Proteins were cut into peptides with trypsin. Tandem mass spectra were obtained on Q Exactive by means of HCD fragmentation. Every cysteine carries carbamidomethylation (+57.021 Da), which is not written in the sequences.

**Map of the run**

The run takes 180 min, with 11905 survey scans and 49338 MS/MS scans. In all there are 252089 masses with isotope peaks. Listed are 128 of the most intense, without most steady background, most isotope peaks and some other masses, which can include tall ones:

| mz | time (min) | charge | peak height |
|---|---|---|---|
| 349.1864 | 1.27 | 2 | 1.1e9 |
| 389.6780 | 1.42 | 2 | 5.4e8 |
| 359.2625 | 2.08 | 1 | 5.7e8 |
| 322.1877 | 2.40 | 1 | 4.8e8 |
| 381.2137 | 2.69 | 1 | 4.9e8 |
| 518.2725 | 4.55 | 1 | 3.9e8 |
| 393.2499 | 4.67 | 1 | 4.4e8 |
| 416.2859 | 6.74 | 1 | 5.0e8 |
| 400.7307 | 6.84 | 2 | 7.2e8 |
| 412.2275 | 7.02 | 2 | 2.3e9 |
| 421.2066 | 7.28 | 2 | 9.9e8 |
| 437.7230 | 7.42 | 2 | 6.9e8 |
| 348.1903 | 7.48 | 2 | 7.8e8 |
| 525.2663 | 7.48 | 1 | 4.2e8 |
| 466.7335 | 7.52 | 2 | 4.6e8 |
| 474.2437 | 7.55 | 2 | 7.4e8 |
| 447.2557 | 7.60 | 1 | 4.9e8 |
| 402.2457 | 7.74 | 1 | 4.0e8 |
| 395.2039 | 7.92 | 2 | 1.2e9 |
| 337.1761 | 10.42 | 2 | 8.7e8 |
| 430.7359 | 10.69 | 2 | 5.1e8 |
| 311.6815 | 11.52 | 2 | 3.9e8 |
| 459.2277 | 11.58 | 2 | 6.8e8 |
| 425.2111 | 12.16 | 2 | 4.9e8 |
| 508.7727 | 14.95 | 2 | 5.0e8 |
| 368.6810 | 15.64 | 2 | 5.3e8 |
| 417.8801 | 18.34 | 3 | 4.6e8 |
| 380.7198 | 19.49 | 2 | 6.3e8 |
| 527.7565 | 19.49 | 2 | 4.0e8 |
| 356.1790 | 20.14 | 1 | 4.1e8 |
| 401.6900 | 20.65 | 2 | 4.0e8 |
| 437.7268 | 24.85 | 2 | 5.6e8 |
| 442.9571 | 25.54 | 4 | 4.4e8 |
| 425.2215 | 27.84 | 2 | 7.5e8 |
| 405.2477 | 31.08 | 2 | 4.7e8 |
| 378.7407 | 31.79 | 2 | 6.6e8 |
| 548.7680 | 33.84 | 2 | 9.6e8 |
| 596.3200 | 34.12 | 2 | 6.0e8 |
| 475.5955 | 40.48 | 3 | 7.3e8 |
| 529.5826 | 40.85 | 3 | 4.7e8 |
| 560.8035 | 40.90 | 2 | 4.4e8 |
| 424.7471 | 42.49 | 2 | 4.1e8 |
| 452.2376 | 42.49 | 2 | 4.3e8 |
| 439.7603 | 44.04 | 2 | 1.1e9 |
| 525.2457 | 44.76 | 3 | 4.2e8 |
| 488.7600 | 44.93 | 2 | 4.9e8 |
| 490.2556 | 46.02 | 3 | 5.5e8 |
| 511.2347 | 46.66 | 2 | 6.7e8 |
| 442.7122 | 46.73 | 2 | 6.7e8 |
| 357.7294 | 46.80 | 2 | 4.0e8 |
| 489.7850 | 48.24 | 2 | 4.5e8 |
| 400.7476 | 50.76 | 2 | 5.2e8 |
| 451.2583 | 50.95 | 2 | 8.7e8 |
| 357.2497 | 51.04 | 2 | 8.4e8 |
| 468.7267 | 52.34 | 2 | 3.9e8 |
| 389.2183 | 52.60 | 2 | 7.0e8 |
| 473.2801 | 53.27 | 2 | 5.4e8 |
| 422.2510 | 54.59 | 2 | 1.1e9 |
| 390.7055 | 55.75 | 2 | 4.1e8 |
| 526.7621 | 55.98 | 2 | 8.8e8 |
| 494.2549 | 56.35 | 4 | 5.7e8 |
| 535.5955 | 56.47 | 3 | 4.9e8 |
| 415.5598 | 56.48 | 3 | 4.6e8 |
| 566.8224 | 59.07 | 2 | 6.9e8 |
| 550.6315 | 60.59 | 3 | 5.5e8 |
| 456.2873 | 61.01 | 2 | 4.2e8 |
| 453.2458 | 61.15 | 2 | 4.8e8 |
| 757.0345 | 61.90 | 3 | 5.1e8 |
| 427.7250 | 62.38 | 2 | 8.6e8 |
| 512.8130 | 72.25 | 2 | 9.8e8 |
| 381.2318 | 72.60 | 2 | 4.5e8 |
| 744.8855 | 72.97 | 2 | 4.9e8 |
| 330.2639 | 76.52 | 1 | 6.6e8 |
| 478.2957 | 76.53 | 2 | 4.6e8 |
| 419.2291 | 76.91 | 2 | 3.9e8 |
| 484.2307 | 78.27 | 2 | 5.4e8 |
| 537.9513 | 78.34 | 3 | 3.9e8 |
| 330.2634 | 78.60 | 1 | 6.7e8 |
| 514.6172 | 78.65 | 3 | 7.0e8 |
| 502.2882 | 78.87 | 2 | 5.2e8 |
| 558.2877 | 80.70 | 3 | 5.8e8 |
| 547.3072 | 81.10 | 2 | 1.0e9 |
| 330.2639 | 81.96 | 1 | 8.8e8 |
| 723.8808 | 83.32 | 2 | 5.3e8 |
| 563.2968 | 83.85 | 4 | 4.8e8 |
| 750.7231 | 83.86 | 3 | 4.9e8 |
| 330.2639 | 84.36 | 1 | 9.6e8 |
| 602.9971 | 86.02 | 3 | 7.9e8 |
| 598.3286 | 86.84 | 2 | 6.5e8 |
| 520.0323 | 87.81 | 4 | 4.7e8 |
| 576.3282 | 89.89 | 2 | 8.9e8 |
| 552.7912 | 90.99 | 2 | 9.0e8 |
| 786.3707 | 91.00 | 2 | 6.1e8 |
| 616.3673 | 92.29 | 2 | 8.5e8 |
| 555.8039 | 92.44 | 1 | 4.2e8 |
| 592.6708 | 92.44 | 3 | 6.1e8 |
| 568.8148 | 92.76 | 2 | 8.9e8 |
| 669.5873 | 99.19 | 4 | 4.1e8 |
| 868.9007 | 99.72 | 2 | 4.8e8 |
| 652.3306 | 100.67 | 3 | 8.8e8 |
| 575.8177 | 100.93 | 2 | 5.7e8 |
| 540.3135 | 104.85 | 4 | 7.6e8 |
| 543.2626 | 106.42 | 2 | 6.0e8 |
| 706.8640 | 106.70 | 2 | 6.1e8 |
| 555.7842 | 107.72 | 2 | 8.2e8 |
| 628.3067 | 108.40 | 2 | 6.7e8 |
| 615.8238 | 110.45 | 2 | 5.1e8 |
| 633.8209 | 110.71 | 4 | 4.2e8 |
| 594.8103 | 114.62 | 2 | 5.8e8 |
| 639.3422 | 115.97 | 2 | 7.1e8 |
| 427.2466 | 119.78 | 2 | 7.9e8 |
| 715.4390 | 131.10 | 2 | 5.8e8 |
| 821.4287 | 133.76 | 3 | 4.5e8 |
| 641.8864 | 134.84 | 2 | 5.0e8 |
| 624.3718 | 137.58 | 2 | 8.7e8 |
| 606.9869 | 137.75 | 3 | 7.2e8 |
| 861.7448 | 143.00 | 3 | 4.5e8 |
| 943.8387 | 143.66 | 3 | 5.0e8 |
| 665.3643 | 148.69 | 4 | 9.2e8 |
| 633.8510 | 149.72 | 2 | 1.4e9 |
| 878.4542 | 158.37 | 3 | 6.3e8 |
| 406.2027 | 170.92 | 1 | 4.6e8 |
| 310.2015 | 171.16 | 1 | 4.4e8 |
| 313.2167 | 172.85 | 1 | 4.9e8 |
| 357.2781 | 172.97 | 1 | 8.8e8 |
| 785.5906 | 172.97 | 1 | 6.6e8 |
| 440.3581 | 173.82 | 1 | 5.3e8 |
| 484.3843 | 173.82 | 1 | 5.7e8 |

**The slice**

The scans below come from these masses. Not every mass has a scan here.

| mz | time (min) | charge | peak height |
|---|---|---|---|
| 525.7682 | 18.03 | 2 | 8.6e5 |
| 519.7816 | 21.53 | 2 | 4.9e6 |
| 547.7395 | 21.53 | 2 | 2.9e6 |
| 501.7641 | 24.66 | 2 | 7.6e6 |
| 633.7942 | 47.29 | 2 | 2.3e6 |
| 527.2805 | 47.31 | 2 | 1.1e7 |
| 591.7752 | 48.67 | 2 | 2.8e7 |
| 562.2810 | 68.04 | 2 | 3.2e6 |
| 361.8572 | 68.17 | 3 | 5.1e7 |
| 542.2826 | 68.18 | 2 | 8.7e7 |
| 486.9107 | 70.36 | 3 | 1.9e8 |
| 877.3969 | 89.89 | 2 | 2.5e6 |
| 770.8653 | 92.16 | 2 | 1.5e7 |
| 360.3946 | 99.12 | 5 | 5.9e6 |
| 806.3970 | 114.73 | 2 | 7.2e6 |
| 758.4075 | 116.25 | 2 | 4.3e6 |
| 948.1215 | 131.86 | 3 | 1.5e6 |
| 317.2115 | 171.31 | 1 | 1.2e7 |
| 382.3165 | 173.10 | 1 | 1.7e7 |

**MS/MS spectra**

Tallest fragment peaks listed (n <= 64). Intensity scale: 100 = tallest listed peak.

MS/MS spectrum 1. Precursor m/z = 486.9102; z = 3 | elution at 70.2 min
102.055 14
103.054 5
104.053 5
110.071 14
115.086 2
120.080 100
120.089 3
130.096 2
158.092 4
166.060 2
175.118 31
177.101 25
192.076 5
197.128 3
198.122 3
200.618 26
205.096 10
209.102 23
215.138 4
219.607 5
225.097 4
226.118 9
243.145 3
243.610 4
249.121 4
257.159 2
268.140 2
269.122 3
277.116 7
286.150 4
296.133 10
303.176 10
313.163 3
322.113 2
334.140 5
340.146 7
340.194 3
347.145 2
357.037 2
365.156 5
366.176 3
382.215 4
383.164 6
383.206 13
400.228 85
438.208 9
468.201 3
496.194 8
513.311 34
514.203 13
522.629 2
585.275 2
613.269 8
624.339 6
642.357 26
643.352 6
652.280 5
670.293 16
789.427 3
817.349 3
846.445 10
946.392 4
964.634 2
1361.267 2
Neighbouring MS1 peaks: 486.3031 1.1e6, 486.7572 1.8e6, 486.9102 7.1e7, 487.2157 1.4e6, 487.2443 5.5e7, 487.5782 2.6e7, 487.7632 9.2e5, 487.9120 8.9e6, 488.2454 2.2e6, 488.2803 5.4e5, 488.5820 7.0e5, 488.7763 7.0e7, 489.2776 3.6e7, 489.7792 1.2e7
Explained peaks:
175.118: y1
303.176: y2
400.228: y3
200.618: y3++
513.311: y4
257.159: y4++
642.357: y5
789.427: y6
846.445: y7
209.102: b2
296.133: b3
383.164: b4
514.203: b5
613.269: b6
670.293: b7
817.349: b8
946.392: b9
158.092: y1-NH3
286.150: y2-NH3
382.215: y3-H2O
383.206: y3-NH3
624.339: y5-H2O
313.163: y5-NH3++
365.156: b4-H2O
496.194: b5-H2O
652.280: b7-H2O
268.140: a3
585.275: a6
177.101: int GF-CO
198.122: int PQ-CO
205.096: int GF
225.097: int HS
226.118: int PQ
249.121: int FE-CO
277.116: int FE
334.140: int GFE
102.055: E immonium
104.053: M immonium
110.071: H immonium
120.080: F immonium
Leading candidate: AHSSMVGFELPQR
Confidence: firm

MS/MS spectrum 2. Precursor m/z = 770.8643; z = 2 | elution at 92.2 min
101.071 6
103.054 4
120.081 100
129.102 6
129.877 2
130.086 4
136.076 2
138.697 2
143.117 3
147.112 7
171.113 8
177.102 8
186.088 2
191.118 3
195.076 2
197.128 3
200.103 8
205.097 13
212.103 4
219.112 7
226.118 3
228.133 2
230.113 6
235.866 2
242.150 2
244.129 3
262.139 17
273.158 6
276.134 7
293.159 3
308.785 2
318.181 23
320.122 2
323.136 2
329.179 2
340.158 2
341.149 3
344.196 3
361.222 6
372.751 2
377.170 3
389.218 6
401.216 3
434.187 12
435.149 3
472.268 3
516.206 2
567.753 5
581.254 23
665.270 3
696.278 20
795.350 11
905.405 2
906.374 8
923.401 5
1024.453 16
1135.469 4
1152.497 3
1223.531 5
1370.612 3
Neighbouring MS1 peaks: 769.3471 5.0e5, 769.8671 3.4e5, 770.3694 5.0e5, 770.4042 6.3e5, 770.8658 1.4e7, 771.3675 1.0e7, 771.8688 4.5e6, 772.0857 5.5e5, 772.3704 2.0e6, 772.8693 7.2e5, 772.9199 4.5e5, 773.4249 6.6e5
Explained peaks:
147.112: y1
262.139: y2
377.170: y3
434.187: y4
581.254: y5
696.278: y6
795.350: y7
923.401: y8
1024.453: y9
1152.497: y10
1370.612: y12
171.113: b2
318.181: b3
389.218: b4
129.102: y1-H2O
130.086: y1-NH3
244.129: y2-H2O
905.405: y8-H2O
906.374: y8-NH3
567.753: y10-H2O++
143.117: a2
361.222: a4
177.102: int GF-CO
191.118: int FA-CO
200.103: int AQ
205.097: int GF
212.103: int QT-H2O
219.112: int FA
228.133: int QV
230.113: int QT
276.134: int GFA
320.122: int DFG
329.179: int TQV
435.149: int DFGD
101.071: Q immonium
120.081: F immonium
Leading candidate: LGFAQTQVDFGDDK
Confidence: fair

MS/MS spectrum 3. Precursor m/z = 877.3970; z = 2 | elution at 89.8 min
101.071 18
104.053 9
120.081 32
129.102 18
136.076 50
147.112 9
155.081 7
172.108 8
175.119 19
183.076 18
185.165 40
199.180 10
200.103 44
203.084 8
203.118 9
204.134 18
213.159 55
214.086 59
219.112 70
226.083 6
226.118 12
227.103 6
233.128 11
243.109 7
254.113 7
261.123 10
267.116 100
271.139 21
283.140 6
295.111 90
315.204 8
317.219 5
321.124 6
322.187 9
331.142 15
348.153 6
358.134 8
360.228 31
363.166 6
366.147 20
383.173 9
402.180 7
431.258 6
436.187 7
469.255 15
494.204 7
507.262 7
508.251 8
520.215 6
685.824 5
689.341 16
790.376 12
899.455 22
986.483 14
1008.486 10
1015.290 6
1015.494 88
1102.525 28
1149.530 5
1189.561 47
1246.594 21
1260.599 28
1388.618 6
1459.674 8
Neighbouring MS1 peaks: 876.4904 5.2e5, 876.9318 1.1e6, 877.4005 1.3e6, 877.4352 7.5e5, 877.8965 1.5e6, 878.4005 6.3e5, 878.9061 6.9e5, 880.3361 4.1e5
Explained peaks:
175.119: y1
322.187: y2
469.255: y3
689.341: y5
790.376: y6
1015.494: y8
508.251: y8++
1102.525: y9
1189.561: y10
1260.599: y11
1459.674: y13
295.111: b2
366.147: b3
494.204: b4
685.824: y12-H2O++
267.116: a2
172.108: int AQ-CO
200.103: int AQ
203.084: int MA
226.118: int PQ
271.139: int AQA
331.142: int MAQ
402.180: int MAQA
101.071: Q immonium
104.053: M immonium
120.081: F immonium
136.076: Y immonium
Leading candidate: YMAQASSPQTGYFFR
Confidence: firm

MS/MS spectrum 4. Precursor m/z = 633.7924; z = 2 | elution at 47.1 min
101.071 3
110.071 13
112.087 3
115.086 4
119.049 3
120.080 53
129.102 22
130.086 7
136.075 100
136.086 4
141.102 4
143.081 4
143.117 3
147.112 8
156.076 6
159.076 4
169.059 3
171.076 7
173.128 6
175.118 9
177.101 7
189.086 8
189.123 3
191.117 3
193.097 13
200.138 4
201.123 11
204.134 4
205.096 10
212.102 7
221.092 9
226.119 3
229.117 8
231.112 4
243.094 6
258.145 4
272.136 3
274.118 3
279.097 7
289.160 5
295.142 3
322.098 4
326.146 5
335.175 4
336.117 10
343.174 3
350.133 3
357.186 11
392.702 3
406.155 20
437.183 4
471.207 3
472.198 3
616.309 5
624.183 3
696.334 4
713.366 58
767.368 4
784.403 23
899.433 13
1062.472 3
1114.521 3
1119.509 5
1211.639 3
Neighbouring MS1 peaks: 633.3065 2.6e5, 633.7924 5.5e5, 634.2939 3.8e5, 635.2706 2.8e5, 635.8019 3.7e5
Explained peaks:
175.118: y1
289.160: y2
616.309: y5
713.366: y6
357.186: y6++
784.403: y7
392.702: y7++
899.433: y8
1119.509: y10
205.096: b2
272.136: y2-NH3
696.334: y6-NH3
767.368: y7-NH3
177.101: a2
193.097: int GY-CO
212.102: int PN
221.092: int GY
279.097: int YD
326.146: int PNN
336.117: int GYD
350.133: int YDA
112.087: R-NH3 immonium
120.080: F immonium
136.075: Y immonium
Leading candidate: FGYDAPNNVNR
Confidence: firm

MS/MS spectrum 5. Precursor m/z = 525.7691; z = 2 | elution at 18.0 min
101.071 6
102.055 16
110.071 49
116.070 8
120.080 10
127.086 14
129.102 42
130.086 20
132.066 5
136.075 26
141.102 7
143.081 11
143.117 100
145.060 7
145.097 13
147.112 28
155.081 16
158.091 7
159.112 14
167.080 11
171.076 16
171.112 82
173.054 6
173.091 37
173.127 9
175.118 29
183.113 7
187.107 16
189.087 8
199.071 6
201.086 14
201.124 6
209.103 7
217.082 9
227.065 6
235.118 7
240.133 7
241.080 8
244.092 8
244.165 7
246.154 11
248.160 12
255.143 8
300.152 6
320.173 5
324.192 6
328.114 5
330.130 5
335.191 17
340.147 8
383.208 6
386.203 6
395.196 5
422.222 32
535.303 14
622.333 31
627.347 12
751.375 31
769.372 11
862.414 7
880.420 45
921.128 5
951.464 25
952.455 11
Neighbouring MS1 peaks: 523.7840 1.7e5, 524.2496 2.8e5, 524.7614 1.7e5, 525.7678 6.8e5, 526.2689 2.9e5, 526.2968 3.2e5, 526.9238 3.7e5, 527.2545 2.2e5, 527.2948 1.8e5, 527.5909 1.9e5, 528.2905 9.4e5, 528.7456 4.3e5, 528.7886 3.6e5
Explained peaks:
147.112: y1
248.160: y2
335.191: y3
422.222: y4
535.303: y5
622.333: y6
751.375: y7
880.420: y8
951.464: y9
171.112: b2
300.152: b3
129.102: y1-H2O
130.086: y1-NH3
862.414: y8-H2O
143.117: a2
171.076: int ST-H2O
173.091: int AE-CO
173.127: int SL-CO
183.113: int SL-H2O
189.087: int ST
199.071: int ES-H2O
201.086: int AE
201.124: int SL
217.082: int ES
102.055: E immonium
Leading candidate: VAEESLSSTK
Confidence: firm

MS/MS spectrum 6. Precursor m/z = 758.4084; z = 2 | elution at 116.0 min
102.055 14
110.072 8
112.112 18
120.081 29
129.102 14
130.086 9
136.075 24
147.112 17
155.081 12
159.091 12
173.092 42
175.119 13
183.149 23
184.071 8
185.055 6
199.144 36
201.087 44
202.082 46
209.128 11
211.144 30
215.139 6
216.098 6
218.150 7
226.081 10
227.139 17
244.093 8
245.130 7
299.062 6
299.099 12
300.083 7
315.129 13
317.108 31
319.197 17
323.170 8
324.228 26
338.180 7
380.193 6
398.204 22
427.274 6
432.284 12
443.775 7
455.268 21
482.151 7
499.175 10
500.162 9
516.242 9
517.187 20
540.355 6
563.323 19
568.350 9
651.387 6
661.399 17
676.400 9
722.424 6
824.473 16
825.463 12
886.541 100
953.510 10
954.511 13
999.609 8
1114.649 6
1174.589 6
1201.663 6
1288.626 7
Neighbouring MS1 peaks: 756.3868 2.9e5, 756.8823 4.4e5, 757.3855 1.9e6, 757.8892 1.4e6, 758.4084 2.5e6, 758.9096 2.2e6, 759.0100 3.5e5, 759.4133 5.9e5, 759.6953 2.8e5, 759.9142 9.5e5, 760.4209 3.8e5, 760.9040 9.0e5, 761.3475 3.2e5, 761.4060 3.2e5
Explained peaks:
147.112: y1
218.150: y2
319.197: y3
432.284: y4
563.323: y5
676.400: y6
886.541: y8
443.775: y8++
1114.649: y10
201.087: b2
315.129: b3
517.187: b5
129.102: y1-H2O
130.086: y1-NH3
499.175: b5-H2O
500.162: b5-NH3
173.092: a2
299.099: int NSD-H2O
317.108: int NSD
324.228: int IPI
455.268: int PIIM
568.350: int PIIML
102.055: E immonium
Leading candidate: AENSDIPIIMLTAK
Confidence: firm

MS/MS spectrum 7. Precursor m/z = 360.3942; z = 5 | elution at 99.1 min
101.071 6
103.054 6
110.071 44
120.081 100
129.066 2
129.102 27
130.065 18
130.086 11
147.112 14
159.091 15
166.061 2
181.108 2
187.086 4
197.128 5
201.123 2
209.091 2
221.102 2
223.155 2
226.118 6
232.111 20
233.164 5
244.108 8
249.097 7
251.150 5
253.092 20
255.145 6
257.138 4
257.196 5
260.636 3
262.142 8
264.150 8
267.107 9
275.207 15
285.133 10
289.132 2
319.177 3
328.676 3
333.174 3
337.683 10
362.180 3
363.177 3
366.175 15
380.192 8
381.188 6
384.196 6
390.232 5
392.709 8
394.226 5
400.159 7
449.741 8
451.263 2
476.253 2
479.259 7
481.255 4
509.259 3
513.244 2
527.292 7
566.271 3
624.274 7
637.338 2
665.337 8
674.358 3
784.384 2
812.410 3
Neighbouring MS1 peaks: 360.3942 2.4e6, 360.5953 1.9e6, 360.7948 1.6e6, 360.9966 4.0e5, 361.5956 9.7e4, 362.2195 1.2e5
Explained peaks: no ion series assigned
Leading candidate: not identified

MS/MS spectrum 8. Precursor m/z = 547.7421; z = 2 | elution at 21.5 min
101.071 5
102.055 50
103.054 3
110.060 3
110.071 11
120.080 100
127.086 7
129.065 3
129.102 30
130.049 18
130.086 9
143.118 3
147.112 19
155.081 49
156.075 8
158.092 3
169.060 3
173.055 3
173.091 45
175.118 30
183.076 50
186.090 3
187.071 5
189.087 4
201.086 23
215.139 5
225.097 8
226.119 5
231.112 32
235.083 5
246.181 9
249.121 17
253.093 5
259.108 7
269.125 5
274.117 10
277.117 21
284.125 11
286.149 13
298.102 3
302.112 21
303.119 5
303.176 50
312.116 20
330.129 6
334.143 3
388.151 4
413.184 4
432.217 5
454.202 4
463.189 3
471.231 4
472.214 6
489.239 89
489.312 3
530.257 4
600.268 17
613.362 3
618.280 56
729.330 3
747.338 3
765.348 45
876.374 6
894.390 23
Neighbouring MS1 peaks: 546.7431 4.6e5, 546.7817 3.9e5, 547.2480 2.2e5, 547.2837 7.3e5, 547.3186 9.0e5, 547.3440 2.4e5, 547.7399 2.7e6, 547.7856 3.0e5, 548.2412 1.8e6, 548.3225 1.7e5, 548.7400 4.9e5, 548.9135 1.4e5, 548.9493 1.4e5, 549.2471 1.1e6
Explained peaks:
175.118: y1
303.176: y2
432.217: y3
489.239: y4
618.280: y5
765.348: y6
894.390: y7
201.086: b2
330.129: b3
158.092: y1-NH3
286.149: y2-NH3
471.231: y4-H2O
472.214: y4-NH3
600.268: y5-H2O
747.338: y6-H2O
876.374: y7-H2O
183.076: b2-H2O
312.116: b3-H2O
102.055: a1
173.091: a2
169.060: int EG-H2O
187.071: int EG
249.121: int EF-CO
259.108: int EF-H2O
277.117: int EF
101.071: Q immonium
120.080: F immonium
Leading candidate: EAEFEGEQR
Confidence: firm

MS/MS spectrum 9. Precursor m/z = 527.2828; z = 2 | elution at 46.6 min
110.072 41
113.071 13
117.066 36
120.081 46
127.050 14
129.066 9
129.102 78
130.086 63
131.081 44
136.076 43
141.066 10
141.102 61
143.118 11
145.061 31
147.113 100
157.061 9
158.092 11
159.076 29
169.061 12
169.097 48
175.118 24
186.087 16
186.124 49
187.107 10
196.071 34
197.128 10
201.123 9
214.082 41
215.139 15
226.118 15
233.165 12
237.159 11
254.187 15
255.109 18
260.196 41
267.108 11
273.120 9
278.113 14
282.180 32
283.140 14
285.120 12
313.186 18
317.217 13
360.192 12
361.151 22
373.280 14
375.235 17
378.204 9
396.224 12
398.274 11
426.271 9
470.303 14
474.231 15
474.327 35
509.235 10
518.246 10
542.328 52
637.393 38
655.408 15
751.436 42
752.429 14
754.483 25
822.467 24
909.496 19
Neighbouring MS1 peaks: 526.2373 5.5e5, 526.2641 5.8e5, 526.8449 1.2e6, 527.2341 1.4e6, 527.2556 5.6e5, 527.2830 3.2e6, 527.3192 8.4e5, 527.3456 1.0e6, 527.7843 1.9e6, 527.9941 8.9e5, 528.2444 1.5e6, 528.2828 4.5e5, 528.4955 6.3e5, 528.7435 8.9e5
Explained peaks:
147.113: y1
260.196: y2
373.280: y3
474.327: y4
637.393: y5
751.436: y6
822.467: y7
909.496: y8
145.061: b2
129.102: y1-H2O
130.086: y1-NH3
127.050: b2-H2O
214.082: b3-H2O
285.120: b4-H2O
117.066: a2
255.109: int SAN-H2O
273.120: int SAN
360.192: int YTL-H2O
378.204: int YTL
136.076: Y immonium
Leading candidate: GSSANYTLLK
Confidence: firm

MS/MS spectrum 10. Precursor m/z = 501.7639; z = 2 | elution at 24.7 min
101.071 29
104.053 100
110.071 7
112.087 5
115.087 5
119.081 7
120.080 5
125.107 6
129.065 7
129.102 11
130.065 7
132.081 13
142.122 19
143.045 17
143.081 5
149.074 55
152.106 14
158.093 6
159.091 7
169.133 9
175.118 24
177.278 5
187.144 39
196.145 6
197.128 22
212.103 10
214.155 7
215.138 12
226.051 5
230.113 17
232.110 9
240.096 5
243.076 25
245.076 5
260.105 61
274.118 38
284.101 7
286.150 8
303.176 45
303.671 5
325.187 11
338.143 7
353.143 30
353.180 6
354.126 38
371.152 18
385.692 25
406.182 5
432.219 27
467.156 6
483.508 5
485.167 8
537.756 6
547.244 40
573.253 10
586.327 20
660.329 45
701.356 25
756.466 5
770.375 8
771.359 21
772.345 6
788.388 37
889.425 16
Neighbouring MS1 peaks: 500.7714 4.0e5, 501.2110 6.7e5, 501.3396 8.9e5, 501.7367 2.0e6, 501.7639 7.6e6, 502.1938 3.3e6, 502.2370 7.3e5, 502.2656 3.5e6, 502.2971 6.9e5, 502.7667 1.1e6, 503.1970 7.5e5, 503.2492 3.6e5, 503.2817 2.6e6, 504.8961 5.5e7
Explained peaks:
175.118: y1
303.176: y2
432.219: y3
547.244: y4
660.329: y5
788.388: y6
889.425: y7
215.138: b2
158.093: y1-NH3
286.150: y2-NH3
770.375: y6-H2O
771.359: y6-NH3
385.692: y6-H2O++
197.128: b2-H2O
325.187: b3-H2O
187.144: a2
101.071: Q immonium
112.087: R-NH3 immonium
Leading candidate: LTQLDEQR
Confidence: firm

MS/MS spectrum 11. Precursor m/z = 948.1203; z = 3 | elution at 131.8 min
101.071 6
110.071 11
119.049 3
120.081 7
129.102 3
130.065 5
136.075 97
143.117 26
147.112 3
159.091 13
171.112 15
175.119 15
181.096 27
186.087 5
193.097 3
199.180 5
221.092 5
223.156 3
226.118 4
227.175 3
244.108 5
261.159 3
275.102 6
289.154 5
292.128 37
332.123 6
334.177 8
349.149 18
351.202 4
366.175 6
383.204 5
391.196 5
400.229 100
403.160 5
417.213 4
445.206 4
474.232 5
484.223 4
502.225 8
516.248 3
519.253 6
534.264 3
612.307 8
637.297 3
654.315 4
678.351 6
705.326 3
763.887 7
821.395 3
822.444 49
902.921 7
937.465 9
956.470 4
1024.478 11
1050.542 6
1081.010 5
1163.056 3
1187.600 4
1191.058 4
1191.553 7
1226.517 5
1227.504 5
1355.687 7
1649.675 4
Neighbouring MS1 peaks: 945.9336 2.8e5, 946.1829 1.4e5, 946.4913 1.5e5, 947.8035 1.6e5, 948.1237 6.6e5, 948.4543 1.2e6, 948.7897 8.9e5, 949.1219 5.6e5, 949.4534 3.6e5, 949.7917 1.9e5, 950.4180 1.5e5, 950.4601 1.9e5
Explained peaks:
175.119: y1
400.229: y3
612.307: y5
822.444: y7
937.465: y8
1050.542: y9
1187.600: y10
1355.687: y12
678.351: y12++
763.887: y14++
821.395: y15++
902.921: y16++
1024.478: y18++
1081.010: y19++
1191.058: y21++
171.112: b2
334.177: b3
519.253: b5
383.204: y3-NH3
445.206: b4-NH3
502.225: b5-NH3
143.117: a2
186.087: int QG
193.097: int GY-CO
221.092: int GY
226.118: int PQ
244.108: int GW
292.128: int YQ
349.149: int YQG
366.175: int HLD
391.196: int VYQ
534.264: int PAHLD
101.071: Q immonium
110.071: H immonium
136.075: Y immonium
159.091: W immonium
1191.553: y21++ isotope
Leading candidate: AVYQGYLGWYDGNPAHLDPLPDPQR
Confidence: firm

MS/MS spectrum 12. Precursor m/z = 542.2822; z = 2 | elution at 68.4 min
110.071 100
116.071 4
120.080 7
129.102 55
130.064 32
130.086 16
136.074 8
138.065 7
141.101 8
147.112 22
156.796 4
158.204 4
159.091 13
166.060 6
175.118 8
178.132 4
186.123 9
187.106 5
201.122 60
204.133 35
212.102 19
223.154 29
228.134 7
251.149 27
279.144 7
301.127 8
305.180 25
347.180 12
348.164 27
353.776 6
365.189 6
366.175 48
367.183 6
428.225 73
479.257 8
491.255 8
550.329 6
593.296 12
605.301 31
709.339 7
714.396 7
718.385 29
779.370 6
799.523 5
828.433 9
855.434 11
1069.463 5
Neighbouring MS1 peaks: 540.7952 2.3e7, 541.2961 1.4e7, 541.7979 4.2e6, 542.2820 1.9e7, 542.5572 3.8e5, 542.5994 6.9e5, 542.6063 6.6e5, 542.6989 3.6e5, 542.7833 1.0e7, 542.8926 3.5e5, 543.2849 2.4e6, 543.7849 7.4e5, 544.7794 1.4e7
Explained peaks:
147.112: y1
204.133: y2
305.180: y3
491.255: y4
605.301: y5
718.385: y6
855.434: y7
428.225: y7++
366.175: b3
479.257: b4
593.296: b5
779.370: b6
129.102: y1-H2O
130.086: y1-NH3
186.123: y2-H2O
187.106: y2-NH3
348.164: b3-H2O
201.122: a2
223.154: int IH-CO
228.134: int IN
251.149: int IH
301.127: int NW
365.189: int HIN
110.071: H immonium
159.091: W immonium
Leading candidate: N[Deamidated]IHINWTGK
Confidence: firm

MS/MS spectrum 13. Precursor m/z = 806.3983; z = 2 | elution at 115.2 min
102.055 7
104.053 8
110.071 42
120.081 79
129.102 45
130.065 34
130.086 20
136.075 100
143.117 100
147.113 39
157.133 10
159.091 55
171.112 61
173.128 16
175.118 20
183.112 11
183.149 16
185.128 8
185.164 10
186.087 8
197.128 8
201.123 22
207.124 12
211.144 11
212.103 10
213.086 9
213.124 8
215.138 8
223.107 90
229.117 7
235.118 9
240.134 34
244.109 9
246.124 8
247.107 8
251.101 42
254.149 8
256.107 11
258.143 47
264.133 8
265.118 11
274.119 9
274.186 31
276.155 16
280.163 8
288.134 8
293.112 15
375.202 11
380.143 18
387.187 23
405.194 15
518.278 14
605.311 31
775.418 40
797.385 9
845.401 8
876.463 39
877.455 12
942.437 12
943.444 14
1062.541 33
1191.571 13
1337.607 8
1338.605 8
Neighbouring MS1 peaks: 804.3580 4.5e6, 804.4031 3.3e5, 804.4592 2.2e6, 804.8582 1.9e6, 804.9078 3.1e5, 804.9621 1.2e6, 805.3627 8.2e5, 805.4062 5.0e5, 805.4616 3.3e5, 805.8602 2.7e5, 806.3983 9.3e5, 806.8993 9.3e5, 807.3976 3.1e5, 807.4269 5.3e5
Explained peaks:
147.113: y1
276.155: y2
405.194: y3
518.278: y4
605.311: y5
775.418: y7
876.463: y8
1062.541: y9
1191.571: y10
171.112: b2
258.143: b3
129.102: y1-H2O
130.086: y1-NH3
387.187: y3-H2O
1337.607: y11-NH3
240.134: b3-H2O
143.117: a2
797.385: p-H2O++
173.128: int IS-CO
183.112: int IS-H2O
201.123: int IS
223.107: int SY-CO
251.101: int SY
265.118: int YE-CO
288.134: int WT
293.112: int YE
380.143: int SYE
102.055: E immonium
136.075: Y immonium
159.091: W immonium
1338.605: y11-NH3 isotope
Leading candidate: GISYEWTGLSLEEK
Confidence: firm

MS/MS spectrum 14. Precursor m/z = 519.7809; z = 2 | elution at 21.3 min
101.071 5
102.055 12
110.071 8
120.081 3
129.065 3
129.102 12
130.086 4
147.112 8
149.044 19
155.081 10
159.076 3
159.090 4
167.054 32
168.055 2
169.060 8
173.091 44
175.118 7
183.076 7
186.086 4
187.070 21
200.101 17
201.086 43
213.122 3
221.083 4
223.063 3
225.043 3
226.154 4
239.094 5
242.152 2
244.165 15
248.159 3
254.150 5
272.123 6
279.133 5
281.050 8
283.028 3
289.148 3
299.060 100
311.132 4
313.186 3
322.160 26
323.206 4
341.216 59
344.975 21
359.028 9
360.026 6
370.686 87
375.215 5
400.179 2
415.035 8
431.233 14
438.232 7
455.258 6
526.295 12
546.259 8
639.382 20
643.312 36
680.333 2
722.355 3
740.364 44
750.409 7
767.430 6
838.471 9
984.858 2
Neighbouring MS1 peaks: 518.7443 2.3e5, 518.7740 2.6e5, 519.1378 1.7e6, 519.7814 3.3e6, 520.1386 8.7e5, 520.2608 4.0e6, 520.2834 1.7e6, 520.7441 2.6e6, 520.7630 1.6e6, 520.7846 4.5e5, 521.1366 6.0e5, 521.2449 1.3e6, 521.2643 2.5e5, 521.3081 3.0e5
Explained peaks:
147.112: y1
244.165: y2
341.216: y3
455.258: y4
526.295: y5
639.382: y6
767.430: y7
838.471: y8
201.086: b2
272.123: b3
400.179: b4
129.102: y1-H2O
130.086: y1-NH3
226.154: y2-H2O
323.206: y3-H2O
438.232: y4-NH3
750.409: y7-NH3
183.076: b2-H2O
680.333: b7-H2O
173.091: a2
313.186: int AQI
101.071: Q immonium
102.055: E immonium
Leading candidate: AEAQIANPPK
Confidence: firm

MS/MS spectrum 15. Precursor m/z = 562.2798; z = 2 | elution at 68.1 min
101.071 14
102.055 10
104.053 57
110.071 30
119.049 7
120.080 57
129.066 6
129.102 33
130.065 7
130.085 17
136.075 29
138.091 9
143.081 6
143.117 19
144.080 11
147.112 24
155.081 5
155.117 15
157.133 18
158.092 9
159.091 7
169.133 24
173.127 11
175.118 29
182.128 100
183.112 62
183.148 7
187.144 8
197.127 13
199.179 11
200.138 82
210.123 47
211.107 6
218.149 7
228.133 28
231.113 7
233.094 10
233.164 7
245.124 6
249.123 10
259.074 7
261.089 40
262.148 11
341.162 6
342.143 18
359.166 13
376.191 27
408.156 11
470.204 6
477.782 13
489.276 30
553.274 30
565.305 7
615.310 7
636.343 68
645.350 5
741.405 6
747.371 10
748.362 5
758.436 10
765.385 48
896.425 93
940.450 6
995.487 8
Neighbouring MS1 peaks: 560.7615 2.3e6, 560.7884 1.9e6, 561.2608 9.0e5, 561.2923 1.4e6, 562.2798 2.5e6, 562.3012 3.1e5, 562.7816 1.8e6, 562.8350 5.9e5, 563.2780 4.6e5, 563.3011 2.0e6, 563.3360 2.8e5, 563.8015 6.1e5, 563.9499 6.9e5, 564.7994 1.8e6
Explained peaks:
175.118: y1
262.148: y2
376.191: y3
489.276: y4
636.343: y5
765.385: y6
896.425: y7
995.487: y8
228.133: b2
748.362: b6
158.092: y1-NH3
245.124: y2-NH3
359.166: y3-NH3
747.371: y6-H2O
210.123: b2-H2O
211.107: b2-NH3
341.162: b3-H2O
342.143: b3-NH3
470.204: b4-H2O
101.071: a1
200.138: a2
553.274: p-H2O++
231.113: int VM
233.094: int ME-CO
261.089: int ME
408.156: int MEF
102.055: E immonium
104.053: M immonium
120.080: F immonium
Leading candidate: QVMEFINSR
Confidence: firm

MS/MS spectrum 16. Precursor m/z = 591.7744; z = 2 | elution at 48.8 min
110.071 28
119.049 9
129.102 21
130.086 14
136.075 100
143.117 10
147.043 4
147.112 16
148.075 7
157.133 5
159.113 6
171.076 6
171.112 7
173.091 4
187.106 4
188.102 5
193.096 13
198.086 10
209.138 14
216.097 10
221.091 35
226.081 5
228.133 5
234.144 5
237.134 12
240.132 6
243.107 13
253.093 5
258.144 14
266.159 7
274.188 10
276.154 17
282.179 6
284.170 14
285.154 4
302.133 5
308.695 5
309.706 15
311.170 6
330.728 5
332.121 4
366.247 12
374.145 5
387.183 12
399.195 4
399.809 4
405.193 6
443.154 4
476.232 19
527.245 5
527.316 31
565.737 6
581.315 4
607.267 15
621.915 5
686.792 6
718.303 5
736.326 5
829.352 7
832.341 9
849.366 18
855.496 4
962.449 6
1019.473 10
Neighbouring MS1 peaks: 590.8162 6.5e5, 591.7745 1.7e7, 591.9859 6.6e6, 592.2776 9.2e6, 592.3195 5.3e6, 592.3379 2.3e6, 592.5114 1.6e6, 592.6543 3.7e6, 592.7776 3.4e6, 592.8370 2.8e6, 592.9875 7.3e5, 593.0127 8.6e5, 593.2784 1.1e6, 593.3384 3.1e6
Explained peaks:
147.112: y1
276.154: y2
405.193: y3
476.232: y4
607.267: y5
849.366: y7
962.449: y8
1019.473: y9
221.091: b2
129.102: y1-H2O
130.086: y1-NH3
258.144: y2-H2O
387.183: y3-H2O
718.303: y6-NH3
832.341: y7-NH3
193.096: a2
143.117: int GL-CO
171.112: int GL
228.133: int LN
243.107: int NQ
285.154: int GLN
332.121: int MAE
374.145: int NQM
136.075: Y immonium
Leading candidate: YGLNQMAEEK
Confidence: firm

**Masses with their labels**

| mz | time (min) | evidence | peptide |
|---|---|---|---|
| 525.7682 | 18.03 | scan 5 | VAEESLSSTK |
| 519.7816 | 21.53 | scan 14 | AEAQIANPPK |
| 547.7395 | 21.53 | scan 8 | EAEFEGEQR |
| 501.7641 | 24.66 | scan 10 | LTQLDEQR |
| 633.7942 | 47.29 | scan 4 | FGYDAPNNVNR |
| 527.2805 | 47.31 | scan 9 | GSSANYTLLK |
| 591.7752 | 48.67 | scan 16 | YGLNQMAEEK |
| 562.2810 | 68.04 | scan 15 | QVMEFINSR |
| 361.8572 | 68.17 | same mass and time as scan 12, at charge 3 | N[Deamidated]IHINWTGK |
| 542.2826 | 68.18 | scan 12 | N[Deamidated]IHINWTGK |
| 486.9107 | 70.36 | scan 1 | AHSSMVGFELPQR |
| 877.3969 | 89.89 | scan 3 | YMAQASSPQTGYFFR |
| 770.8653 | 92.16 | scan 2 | LGFAQTQVDFGDDK (uncertain) |
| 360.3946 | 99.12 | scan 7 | not assigned |
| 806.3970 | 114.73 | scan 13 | GISYEWTGLSLEEK |
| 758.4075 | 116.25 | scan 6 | AENSDIPIIMLTAK |
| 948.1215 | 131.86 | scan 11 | AVYQGYLGWYDGNPAHLDPLPDPQR |
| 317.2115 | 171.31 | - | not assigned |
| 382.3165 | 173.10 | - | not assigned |